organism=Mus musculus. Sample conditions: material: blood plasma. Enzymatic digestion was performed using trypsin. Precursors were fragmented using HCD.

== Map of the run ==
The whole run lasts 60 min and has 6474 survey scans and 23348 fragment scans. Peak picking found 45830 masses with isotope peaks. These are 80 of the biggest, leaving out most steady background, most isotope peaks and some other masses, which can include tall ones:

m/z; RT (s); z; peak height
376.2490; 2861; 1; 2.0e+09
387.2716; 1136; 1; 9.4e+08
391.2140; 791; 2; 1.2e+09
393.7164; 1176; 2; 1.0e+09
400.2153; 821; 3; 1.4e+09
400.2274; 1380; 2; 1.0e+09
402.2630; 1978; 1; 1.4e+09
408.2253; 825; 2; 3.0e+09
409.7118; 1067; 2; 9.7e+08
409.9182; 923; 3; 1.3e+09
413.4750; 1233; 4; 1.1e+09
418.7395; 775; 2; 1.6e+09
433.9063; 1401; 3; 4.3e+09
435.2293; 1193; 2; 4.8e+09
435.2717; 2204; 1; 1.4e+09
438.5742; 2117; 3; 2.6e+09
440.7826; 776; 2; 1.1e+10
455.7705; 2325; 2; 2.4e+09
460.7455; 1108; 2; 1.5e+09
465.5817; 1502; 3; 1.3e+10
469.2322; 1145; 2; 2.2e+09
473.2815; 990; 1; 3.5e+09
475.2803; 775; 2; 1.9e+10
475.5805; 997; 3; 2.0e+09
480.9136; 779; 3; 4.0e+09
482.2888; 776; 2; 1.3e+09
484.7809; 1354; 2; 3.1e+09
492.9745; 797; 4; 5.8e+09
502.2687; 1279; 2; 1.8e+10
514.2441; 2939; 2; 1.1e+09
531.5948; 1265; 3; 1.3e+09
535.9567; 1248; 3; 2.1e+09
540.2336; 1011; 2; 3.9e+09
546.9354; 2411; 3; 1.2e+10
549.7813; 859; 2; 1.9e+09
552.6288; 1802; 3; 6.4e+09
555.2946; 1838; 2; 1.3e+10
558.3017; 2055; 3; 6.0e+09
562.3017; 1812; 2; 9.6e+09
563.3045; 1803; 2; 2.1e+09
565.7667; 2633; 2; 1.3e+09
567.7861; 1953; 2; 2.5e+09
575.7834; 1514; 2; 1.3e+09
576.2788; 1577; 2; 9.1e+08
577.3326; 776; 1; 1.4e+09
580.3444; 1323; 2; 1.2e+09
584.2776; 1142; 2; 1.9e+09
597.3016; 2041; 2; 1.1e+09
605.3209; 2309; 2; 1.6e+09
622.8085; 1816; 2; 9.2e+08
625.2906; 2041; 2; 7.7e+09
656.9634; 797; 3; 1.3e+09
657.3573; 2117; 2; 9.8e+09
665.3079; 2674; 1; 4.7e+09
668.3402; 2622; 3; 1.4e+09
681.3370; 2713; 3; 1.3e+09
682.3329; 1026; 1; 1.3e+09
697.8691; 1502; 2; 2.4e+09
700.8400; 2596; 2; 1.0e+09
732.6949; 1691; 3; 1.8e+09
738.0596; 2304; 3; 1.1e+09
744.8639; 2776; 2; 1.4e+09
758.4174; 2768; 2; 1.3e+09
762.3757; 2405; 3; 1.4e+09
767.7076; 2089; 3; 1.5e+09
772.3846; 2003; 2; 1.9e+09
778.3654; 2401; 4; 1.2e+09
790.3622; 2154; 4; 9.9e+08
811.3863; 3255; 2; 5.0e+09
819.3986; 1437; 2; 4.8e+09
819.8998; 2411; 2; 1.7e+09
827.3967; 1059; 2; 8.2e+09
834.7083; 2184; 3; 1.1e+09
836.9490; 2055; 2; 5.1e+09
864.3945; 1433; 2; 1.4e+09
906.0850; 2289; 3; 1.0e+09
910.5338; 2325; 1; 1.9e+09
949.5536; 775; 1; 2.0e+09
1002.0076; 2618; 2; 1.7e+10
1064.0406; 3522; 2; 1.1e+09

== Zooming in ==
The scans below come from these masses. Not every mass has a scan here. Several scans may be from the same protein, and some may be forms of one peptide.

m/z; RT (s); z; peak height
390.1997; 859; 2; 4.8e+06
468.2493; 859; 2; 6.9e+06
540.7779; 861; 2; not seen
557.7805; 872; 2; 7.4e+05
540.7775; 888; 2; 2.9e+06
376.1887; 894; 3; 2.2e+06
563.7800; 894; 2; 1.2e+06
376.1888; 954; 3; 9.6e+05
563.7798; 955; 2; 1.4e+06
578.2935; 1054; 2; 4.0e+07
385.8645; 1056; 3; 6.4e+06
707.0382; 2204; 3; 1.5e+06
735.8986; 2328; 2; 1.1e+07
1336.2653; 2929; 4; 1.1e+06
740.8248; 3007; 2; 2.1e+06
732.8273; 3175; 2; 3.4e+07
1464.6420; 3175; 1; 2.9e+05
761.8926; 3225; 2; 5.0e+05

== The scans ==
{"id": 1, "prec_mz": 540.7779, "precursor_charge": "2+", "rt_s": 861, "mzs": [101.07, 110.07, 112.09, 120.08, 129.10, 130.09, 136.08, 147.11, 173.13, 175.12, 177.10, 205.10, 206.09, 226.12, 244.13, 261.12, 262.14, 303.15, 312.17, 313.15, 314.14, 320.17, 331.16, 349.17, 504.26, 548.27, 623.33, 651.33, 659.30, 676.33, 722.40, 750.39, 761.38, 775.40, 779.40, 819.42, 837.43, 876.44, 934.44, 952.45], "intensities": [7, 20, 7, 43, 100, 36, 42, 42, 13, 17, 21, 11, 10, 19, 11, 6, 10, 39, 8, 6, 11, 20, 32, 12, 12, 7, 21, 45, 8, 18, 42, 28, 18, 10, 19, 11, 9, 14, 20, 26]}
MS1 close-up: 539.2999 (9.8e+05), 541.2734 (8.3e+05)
Sequence: YRPSFVSD(-h2o)K
Match probability: 85%
Could also be: YRPSFVS(-h2o)DK [5%]
Positional isomers that this scan does not fully resolve.
From: Carboxylesterase 1C (Ces1c, P23953)
Labelled peaks under the best match: y1-H2O 129.10 | b5 651.33 | F immonium 120.08 | Y immonium 136.08 | a6 722.40 | y1 147.11 | b2-NH3 303.15 | y1-NH3 130.09 | y3 331.16 | b6 750.39 | a5 623.33 | b8 934.44 | b2 320.17 | y2-H2O 226.12 | y7 761.38 | b4 504.26 | y2 244.13 | b7-H2O 819.42 | y3-NH3 314.14 | b7 837.43 | R-NH3 immonium 112.09 | y3-H2O 313.15

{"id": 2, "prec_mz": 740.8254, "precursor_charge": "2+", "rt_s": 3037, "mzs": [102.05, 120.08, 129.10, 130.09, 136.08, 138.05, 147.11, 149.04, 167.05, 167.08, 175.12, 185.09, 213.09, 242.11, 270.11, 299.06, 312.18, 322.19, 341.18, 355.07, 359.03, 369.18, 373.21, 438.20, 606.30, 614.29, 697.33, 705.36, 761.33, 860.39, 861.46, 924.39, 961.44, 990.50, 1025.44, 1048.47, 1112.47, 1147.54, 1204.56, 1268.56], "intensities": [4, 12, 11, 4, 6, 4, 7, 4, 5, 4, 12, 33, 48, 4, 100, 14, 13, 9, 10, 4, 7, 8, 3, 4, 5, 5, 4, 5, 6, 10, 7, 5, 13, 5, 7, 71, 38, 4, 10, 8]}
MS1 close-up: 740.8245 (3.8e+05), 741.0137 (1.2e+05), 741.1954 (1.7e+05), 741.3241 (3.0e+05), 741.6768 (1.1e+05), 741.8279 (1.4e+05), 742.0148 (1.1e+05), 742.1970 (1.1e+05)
Sequence: (+26)-DAGVSTYM(ox)YEFR
Match probability: 85%
From: Carboxylesterase 1C (Ces1c, P23953)
Labelled peaks: b3 270.11 | y8-CH4SO 1048.47 | b2 213.09 | y8 1112.47 | a2 185.09 | y7-CH4SO 961.44 | F immonium 120.08 | y1 175.12 | a4 341.18 | y10-CH4SO 1204.56 | y6-CH4SO 860.39 | y2 322.19 | b4 369.18 | y10 1268.56 | y7 1025.44 | y5 761.33 | Y immonium 136.08 | y6 924.39 | y4 614.29 | E immonium 102.05 | a3 242.11 | b5-H2O 438.20 | y5-CH4SO 697.33 | y9-CH4SO 1147.54

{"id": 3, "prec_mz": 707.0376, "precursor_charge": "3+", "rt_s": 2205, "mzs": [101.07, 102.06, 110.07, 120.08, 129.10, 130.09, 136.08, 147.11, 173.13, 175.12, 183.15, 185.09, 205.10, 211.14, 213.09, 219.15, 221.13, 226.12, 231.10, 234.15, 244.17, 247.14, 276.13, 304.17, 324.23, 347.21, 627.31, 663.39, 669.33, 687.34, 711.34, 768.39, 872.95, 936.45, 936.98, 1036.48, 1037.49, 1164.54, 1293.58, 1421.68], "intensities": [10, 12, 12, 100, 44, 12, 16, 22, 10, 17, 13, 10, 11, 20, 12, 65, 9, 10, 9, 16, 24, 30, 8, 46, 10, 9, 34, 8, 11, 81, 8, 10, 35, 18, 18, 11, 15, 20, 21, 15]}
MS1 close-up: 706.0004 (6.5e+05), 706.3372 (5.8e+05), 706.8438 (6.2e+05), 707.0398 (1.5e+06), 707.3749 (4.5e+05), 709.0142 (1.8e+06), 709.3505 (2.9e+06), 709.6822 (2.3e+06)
Sequence: VFGAPLLKEGASEEETNLSK
Match probability: 90%
From: Carboxylesterase 1C (Ces1c, P23953)
Labelled peaks: F immonium 120.08 | a2 219.15 | b3 304.17 | y1-H2O 129.10 | y16^2+ 872.95 | b2 247.14 | y1 147.11 | y12 1293.58 | y11 1164.54 | internal PL 211.14 | y18^2+ 936.98 | y2 234.15 | y13 1421.68 | internal PL-CO 183.15 | internal ET-H2O 213.09 | y1-NH3 130.09 | E immonium 102.06 | y9 1036.48 | internal FG 205.10 | internal PLL 324.23 | internal GAP 226.12 | internal ET 231.10 | internal FGA 276.13 | y13^2+ 711.34

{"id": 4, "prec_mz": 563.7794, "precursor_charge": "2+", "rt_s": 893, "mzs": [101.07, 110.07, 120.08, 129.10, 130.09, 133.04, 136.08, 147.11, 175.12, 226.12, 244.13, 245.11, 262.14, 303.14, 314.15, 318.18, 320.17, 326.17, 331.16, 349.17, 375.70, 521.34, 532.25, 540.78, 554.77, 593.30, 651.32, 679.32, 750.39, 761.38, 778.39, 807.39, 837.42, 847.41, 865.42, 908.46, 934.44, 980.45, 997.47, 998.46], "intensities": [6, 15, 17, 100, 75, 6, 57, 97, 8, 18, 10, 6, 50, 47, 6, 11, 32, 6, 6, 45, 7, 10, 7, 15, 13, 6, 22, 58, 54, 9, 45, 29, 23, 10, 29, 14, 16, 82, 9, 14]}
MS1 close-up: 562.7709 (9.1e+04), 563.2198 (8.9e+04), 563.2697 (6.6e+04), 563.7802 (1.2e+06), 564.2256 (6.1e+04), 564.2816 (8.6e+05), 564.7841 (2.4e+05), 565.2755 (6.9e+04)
Against scan 1, the neutral mass is about 46.00 Da heavier. Shared peaks include that scan's b2 and y1. Shifted by that mass: scan 1's b8 to 980.45, y7 to 807.39.
Sequence: YRPS(fo)FVSDK
Match probability: 85%
From: Carboxylesterase 1C (Ces1c, P23953)
Labelled peaks: y1-H2O 129.10 | y1 147.11 | b8 980.45 | y1-NH3 130.09 | b5 679.32 | Y immonium 136.08 | a6 750.39 | y2 262.14 | b2-NH3 303.14 | y3 349.17 | b6 778.39 | b2 320.17 | b7 865.42 | y7 807.39 | a7 837.42 | a5 651.32 | F immonium 120.08 | precursor-H2O^2+ 554.77 | b7-H2O 847.41 | y2-H2O 244.13 | b4 532.25 | y3-H2O 331.16 | y2-NH3 245.11

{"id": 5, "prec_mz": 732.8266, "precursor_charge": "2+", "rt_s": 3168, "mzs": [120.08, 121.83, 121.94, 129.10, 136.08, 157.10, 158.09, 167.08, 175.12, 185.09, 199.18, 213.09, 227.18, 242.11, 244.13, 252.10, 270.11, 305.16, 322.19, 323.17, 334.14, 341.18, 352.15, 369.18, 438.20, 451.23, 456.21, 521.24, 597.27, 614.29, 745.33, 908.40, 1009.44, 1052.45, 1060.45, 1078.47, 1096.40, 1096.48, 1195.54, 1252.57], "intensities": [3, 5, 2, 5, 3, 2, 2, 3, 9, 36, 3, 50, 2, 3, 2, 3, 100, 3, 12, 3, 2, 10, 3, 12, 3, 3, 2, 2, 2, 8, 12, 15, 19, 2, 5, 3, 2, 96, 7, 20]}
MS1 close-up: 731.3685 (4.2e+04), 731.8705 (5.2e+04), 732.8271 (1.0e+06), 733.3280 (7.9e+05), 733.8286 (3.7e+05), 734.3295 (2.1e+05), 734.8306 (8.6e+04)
Compared with scan 2, this peptide measures about 16.00 Da lighter. Shared peaks include scan 2's b2, b3, b4, y1, y2 and y4. Shifted by that mass: that scan's y5 to 745.33, y6 to 908.40, y7 to 1009.44, y8 to 1096.48, y10 to 1252.57.
Sequence: (+26)-DAGVSTYMYEFR
Match probability: 80%
From: Carboxylesterase 1C (Ces1c, P23953), if the peptide is right
Labelled peaks: b3 270.11 | y8 1096.48 | b2 213.09 | a2 185.09 | y10 1252.57 | y7 1009.44 | y6 908.40 | y5 745.33 | y2 322.19 | b4 369.18 | a4 341.18 | y1 175.12 | y4 614.29 | y9 1195.54 | internal GV-CO 129.10 | y3 451.23 | a3 242.11 | b5-H2O 438.20 | y2-NH3 305.16 | b3-H2O 252.10 | y8-H2O 1078.47 | Y immonium 136.08 | internal STY 352.15 | F immonium 120.08 | b5 456.21 | internal STY-H2O 334.14 | y4-NH3 597.27 | y1-NH3 158.09 | internal GVS 244.13 | internal GV 157.10

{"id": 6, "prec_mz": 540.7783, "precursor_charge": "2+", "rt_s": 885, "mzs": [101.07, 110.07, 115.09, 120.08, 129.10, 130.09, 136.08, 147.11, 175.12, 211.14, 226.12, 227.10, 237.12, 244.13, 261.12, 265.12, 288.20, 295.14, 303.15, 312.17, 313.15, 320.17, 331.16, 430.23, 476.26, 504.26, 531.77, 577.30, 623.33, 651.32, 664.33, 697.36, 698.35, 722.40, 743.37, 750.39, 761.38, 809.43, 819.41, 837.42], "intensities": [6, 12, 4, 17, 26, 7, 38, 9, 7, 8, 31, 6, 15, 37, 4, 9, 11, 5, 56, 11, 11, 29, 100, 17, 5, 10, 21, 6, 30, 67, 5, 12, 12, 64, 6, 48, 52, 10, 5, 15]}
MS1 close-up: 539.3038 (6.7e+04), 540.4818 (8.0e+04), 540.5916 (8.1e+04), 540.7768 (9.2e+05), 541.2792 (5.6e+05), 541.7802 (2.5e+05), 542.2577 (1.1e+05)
Same precursor as scan 1 and at about the same time. Recurring here: that scan's b4, b5, b6, b7, y1, y2, y3 and y7.
Sequence: YRPSFVSD(-h2o)K
Match probability: 90%
From: Carboxylesterase 1C (Ces1c, P23953)
Labelled peaks: y3 331.16 | b5 651.32 | a6 722.40 | b2-NH3 303.15 | y7 761.38 | b6 750.39 | Y immonium 136.08 | y2 244.13 | y2-H2O 226.12 | a5 623.33 | b2 320.17 | y1-H2O 129.10 | precursor-H2O^2+ 531.77 | F immonium 120.08 | y4 430.23 | b7 837.42 | y3-H2O 313.15 | b4 504.26 | a7 809.43 | y1 147.11 | y1-NH3 130.09 | y5 577.30 | y2-NH3 227.10 | y7-H2O 743.37 | y6 664.33 | b7-H2O 819.41 | a4 476.26

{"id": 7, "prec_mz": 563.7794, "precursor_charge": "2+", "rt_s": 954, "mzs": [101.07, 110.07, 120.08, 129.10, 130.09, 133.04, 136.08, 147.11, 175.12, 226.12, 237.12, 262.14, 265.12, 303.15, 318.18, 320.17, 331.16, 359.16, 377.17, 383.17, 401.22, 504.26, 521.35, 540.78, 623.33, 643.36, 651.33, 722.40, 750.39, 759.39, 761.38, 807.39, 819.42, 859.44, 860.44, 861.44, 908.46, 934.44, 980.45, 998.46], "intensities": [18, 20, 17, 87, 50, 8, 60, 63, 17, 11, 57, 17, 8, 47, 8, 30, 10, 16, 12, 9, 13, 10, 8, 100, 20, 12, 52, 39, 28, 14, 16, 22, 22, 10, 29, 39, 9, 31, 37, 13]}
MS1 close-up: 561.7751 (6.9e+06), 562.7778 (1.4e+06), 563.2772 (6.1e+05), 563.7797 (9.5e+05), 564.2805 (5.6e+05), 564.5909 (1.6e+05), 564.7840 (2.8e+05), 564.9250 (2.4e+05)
Same precursor as scan 4. A modification may sit on another residue here, which would move the fragments between the two sites. Shared peaks include that scan's b2, b8, y1, y2 and y7.
Sequence: YRPSFVS(fo)DK
Match probability: 90%
From: Carboxylesterase 1C (Ces1c, P23953)
Labelled peaks: y1-H2O 129.10 | y1 147.11 | Y immonium 136.08 | b5 651.33 | y1-NH3 130.09 | b2-NH3 303.15 | a6 722.40 | b8 980.45 | b2 320.17 | b6 750.39 | y7 807.39 | a5 623.33 | F immonium 120.08 | y2 262.14 | y3-H2O 359.16 | y3 377.17 | b4 504.26

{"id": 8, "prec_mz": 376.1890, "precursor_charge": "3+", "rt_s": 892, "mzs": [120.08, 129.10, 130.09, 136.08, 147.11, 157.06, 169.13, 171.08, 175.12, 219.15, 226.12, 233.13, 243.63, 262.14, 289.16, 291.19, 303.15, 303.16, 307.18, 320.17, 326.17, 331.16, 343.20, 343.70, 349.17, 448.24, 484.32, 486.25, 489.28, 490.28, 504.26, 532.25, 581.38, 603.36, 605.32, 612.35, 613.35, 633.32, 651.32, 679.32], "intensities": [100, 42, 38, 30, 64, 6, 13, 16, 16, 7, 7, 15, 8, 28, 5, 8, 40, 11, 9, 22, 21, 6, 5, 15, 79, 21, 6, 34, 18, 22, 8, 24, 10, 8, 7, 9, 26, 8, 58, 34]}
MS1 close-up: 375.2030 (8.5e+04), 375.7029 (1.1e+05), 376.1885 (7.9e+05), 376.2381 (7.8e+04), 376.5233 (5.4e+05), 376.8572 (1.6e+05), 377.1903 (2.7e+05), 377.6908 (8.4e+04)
The same neutral mass as scan 4, at another charge and at about the same time. Shared peaks include scan 4's b2, b4, b5, y1, y2 and y3.
Sequence: YRPS(fo)FVSDK
Match probability: 65%
From: Carboxylesterase 1C (Ces1c, P23953), if the peptide is right
Labelled peaks: F immonium 120.08 | y3 349.17 | y1 147.11 | a5 651.32 | y1-H2O 129.10 | b2-NH3 303.15 | y1-NH3 130.09 | b5 679.32 | Y immonium 136.08 | y2 262.14 | b4 532.25 | b2 320.17 | y4 448.24 | a4 504.26 | y3-H2O 331.16

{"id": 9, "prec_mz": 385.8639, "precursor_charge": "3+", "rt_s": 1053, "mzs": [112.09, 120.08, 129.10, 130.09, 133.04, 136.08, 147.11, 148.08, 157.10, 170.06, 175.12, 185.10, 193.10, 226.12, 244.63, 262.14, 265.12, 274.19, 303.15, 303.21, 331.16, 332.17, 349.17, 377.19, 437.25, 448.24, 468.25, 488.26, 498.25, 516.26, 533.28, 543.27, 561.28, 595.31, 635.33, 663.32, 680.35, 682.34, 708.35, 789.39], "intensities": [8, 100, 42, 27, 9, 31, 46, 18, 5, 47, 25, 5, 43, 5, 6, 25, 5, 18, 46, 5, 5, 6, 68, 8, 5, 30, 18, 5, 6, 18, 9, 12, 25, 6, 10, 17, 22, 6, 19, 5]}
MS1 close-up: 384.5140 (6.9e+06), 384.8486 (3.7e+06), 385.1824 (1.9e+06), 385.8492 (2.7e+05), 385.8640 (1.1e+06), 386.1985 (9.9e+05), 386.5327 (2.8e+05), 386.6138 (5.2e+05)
Against scan 4, the neutral mass is about 29.03 Da heavier. Recurring here: that scan's y1, y2 and y3. Shifted by that mass: that scan's b4 to 561.28, b5 to 708.35.
Sequence: (cam)-YRPSFVSDK
Match probability: 90%
From: Carboxylesterase 1C (Ces1c, P23953)
Labelled peaks: F immonium 120.08 | y3 349.17 | y1 147.11 | a1 193.10 | y1-H2O 129.10 | Y immonium 136.08 | y4 448.24 | y1-NH3 130.09 | b4 561.28 | y2 262.14 | a5 680.35 | b5 708.35 | y8^2+ 468.25 | b4-H2O 543.27 | a4 533.28 | b2 377.19 | R-NH3 immonium 112.09 | y5 595.31 | y6 682.34 | internal RPSF 488.26 | y3-H2O 331.16

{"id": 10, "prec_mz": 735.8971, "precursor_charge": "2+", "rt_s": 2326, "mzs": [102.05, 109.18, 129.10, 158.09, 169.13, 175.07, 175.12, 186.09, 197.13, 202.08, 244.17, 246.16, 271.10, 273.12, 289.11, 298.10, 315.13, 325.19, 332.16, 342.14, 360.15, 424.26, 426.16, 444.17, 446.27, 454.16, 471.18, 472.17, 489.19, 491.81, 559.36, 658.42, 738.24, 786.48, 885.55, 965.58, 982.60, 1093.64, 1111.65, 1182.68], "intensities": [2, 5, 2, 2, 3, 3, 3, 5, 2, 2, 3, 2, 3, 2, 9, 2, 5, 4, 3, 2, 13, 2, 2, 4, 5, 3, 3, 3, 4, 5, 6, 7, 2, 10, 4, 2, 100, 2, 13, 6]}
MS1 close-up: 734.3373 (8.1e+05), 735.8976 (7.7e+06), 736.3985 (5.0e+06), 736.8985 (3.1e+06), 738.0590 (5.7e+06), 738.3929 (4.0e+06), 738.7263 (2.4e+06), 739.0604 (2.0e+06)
Sequence: SSNAEPVQVLSIAR
Match probability: 99%
From: Chymopasin (Ctrl, Q9ER05)
Labelled peaks: y9 982.60 | y10 1111.65 | b4 360.15 | y7 786.48 | b3 289.11 | y6 658.42 | y11 1182.68 | y5 559.36 | internal NA 186.09 | y9^2+ 491.81 | y4 446.27 | internal NAE 315.13 | b5 489.19 | internal PVQ 325.19 | y8 885.55 | b5-NH3 472.17 | a4 332.16 | b3-H2O 271.10 | y1 175.12 | b2 175.07 | internal PV-CO 169.13 | b5-H2O 471.18 | y1-NH3 158.09 | b4-H2O 342.14 | E immonium 102.05 | y2 246.16 | internal PVQV 424.26 | y9-NH3 965.58 | internal PV 197.13 | internal SNA 273.12 | internal SN 202.08 | y10-H2O 1093.64

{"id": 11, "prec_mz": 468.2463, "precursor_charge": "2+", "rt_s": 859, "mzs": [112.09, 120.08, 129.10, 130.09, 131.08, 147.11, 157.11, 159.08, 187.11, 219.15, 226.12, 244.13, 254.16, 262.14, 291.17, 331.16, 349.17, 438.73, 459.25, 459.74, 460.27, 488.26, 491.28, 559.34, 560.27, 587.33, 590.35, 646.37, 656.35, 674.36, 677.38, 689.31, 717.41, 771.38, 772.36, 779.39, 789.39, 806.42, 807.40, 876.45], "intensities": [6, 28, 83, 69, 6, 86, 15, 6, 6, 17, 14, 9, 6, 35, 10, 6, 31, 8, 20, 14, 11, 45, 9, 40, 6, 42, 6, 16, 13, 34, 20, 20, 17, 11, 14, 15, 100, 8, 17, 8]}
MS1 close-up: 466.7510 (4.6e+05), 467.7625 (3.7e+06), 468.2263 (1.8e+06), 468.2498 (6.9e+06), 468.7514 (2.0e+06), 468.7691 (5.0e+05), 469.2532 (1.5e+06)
Compared with scan 9, the neutral mass is about 220.09 Da lighter. The peaks in common include that scan's y1, y2 and y3. Shifted by that mass: that scan's b5 to 488.26 (b4 here).
Sequence: RPSFVSDK
Match probability: 90%
From: Carboxylesterase 1C (Ces1c, P23953)
Labelled peaks: b7 789.39 | y1 147.11 | y1-H2O 129.10 | y1-NH3 130.09 | b4 488.26 | b5 587.33 | a5 559.34 | y2 262.14 | b6 674.36 | y3 349.17 | F immonium 120.08 | precursor-H2O^2+ 459.25 | a6 646.37 | y7 779.39 | b7-NH3 772.36 | precursor-NH3^2+ 459.74 | b6-H2O 656.35 | b7-H2O 771.38 | a4 460.27 | y2-H2O 244.13 | R-NH3 immonium 112.09 | b2 254.16 | y3-H2O 331.16 | internal VS 187.11

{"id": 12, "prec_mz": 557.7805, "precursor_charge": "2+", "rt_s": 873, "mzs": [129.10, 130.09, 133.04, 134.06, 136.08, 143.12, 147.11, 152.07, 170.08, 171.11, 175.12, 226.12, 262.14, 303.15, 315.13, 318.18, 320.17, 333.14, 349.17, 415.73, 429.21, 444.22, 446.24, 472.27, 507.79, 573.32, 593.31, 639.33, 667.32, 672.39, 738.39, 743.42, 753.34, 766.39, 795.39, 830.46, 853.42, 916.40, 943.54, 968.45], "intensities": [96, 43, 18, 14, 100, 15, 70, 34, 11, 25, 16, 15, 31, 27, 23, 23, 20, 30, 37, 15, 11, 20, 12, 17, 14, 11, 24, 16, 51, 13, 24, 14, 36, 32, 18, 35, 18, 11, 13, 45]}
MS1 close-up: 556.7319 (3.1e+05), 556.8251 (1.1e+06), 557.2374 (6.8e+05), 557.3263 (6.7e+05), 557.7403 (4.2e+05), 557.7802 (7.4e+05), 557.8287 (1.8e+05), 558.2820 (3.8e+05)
Against scan 9, the neutral mass is about 41.02 Da lighter. Shared peaks include that scan's y1, y2 and y3. Shifted by that mass: that scan's b5 to 667.32.
Sequence: YRP(ox)SFVSDK
Match probability: 70%
From: Carboxylesterase 1C (Ces1c, P23953), if the peptide is right
Labelled peaks: Y immonium 136.08 | y1-H2O 129.10 | y1 147.11 | b5 667.32 | b8 968.45 | y1-NH3 130.09 | y3 349.17 | b6 766.39 | y2 262.14 | b2-NH3 303.15 | a6 738.39 | b2 320.17 | b7 853.42 | y7 795.39 | a5 639.33

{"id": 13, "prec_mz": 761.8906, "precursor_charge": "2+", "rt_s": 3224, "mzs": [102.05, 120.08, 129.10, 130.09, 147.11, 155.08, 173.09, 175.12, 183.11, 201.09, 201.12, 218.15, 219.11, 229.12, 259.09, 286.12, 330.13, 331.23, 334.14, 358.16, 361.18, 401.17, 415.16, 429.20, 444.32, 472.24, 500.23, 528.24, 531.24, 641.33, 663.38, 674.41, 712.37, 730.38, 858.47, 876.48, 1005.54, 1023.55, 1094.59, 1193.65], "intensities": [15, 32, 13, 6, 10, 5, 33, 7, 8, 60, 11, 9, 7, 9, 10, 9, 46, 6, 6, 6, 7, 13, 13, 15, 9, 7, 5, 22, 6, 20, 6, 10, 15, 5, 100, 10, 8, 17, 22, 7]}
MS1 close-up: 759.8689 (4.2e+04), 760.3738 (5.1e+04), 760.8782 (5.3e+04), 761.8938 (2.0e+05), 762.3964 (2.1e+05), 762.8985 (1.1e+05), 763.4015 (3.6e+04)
Sequence: AEEVAFW(ox)TELLAK
Match probability: 90%
From: Carboxylesterase 1C (Ces1c, P23953)
Labelled peaks: y7-H2O 858.47 | b2 201.09 | b3 330.13 | a2 173.09 | F immonium 120.08 | y9 1094.59 | y8 1023.55 | b4 429.20 | E immonium 102.05 | y1-H2O 129.10 | y2-NH3 201.12 | y1 147.11 | internal EE 259.09 | y6 674.41 | y7 876.48 | y2 218.15 | y4 444.32 | internal EV 229.12 | y8-H2O 1005.54 | internal AF 219.11 | a5 472.24 | y10 1193.65 | y3 331.23 | internal EEV 358.16 | y1-NH3 130.09 | b5 500.23

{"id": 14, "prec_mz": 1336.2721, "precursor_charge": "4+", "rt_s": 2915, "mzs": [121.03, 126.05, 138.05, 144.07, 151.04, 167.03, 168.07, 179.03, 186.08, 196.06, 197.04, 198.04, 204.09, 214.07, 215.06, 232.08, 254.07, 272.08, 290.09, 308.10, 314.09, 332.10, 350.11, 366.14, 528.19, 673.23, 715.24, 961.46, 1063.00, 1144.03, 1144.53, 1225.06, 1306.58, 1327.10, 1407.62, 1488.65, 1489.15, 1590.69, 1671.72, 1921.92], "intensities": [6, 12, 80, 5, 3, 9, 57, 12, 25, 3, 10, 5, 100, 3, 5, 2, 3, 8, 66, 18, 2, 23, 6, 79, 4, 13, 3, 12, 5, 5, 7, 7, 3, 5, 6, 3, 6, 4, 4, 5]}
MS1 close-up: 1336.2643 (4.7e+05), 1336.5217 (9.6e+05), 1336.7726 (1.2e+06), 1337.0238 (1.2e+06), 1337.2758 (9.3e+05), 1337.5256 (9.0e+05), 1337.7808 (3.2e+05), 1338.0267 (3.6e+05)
Sequence: no reliable match

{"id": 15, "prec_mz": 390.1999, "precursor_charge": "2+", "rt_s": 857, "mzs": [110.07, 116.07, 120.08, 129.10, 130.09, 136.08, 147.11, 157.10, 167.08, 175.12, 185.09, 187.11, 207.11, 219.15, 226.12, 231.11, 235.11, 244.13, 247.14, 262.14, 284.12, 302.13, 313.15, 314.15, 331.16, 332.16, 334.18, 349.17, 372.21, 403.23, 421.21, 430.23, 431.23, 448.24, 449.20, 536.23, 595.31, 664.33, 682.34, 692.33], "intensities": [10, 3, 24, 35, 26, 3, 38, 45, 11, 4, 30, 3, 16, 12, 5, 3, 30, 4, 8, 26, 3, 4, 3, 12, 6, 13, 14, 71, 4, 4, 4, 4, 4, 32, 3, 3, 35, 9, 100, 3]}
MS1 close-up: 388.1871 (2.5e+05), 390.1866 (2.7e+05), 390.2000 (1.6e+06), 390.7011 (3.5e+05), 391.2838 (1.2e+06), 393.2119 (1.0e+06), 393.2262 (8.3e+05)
Relative to scan 11, this peptide measures about 156.09 Da lighter. Shared peaks include that scan's y1, y2 and y3. Shifted by that mass: scan 11's b4 to 332.16 (b3 here), b5 to 431.23 (b4 here).
Sequence: PSFVSDK
Match probability: 99%
From: Carboxylesterase 1C (Ces1c, P23953)
Labelled peaks: y6 682.34 | y3 349.17 | a2 157.10 | y1 147.11 | y5 595.31 | y1-H2O 129.10 | y4 448.24 | internal SF 235.11 | b2 185.09 | y2 262.14 | y1-NH3 130.09 | F immonium 120.08 | internal SF-CO 207.11 | internal SFV 334.18 | b3 332.16 | b3-H2O 314.15 | internal FV-CO 219.15 | b2-H2O 167.08 | y6-H2O 664.33 | internal FV 247.14 | y3-H2O 331.16 | a4 403.23 | y2-H2O 244.13 | internal VSD 302.13 | internal SFVS 421.21 | b4 431.23 | y4-H2O 430.23 | internal VSD-H2O 284.12 | internal VS 187.11 | internal FVSD 449.20

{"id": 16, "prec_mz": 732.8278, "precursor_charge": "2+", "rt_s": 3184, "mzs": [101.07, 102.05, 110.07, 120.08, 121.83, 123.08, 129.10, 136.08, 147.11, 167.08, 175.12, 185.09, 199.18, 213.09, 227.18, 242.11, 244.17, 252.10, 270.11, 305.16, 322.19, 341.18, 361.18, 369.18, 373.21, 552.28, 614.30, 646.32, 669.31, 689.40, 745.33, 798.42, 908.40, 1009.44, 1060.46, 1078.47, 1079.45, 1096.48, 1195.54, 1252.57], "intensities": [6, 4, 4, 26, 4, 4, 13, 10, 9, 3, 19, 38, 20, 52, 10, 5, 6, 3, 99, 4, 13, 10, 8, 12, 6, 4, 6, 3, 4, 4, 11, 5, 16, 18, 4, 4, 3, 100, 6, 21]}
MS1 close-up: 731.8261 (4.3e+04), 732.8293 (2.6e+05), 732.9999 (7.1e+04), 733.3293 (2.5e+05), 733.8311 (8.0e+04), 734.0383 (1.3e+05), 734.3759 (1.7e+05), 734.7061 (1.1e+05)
Against scan 2, the neutral mass is about 16.00 Da lighter. Recurring here: scan 2's b2, b3, b4, y1, y2 and y4. Moved by the same mass: scan 2's y5 to 745.33, y6 to 908.40, y7 to 1009.44, y8 to 1096.48, y10 to 1252.57.
Sequence: (+26)-DAGVSTYMYEFR
Match probability: 85%
From: Carboxylesterase 1C (Ces1c, P23953)
Labelled peaks: y8 1096.48 | b3 270.11 | b2 213.09 | a2 185.09 | F immonium 120.08 | y10 1252.57 | y1 175.12 | y7 1009.44 | y6 908.40 | y2 322.19 | b4 369.18 | y5 745.33 | Y immonium 136.08 | a4 341.18 | y4 614.30 | y9 1195.54 | a3 242.11 | y8-H2O 1078.47 | E immonium 102.05 | y2-NH3 305.16 | b3-H2O 252.10 | y8-NH3 1079.45

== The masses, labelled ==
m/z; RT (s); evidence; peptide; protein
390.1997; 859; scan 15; PSFVSDK; Ces1c
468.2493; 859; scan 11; RPSFVSDK; Ces1c
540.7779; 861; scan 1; YRPSFVSD(-h2o)K (site uncertain); Ces1c
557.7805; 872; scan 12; YRP(ox)SFVSDK (uncertain); Ces1c, if the peptide is right
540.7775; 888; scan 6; YRPSFVSD(-h2o)K; Ces1c
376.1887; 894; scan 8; YRPS(fo)FVSDK (uncertain); Ces1c, if the peptide is right
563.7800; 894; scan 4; YRPS(fo)FVSDK; Ces1c
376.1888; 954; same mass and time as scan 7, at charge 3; YRPSFVS(fo)DK; Ces1c
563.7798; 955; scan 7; YRPSFVS(fo)DK; Ces1c
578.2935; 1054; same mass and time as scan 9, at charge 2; (cam)-YRPSFVSDK; Ces1c
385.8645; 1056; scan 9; (cam)-YRPSFVSDK; Ces1c
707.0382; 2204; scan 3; VFGAPLLKEGASEEETNLSK; Ces1c
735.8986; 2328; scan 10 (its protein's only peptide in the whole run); SSNAEPVQVLSIAR; Ctrl (rests on one peptide)
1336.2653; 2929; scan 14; unassigned; -
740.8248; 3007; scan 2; (+26)-DAGVSTYM(ox)YEFR; Ces1c
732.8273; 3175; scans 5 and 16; (+26)-DAGVSTYMYEFR; Ces1c
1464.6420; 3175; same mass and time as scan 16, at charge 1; (+26)-DAGVSTYMYEFR; Ces1c
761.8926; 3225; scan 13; AEEVAFW(ox)TELLAK; Ces1c

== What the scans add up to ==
- Scans 1, 2, 3, 4, 6, 7, 9, 11, 13, 15 and 16: 6 peptides of Carboxylesterase 1C (Ces1c, P23953). These scans cover residues 426-446, 462-481 and 528-540 of its 554 residues. Scans 5, 8 and 12 may belong here too.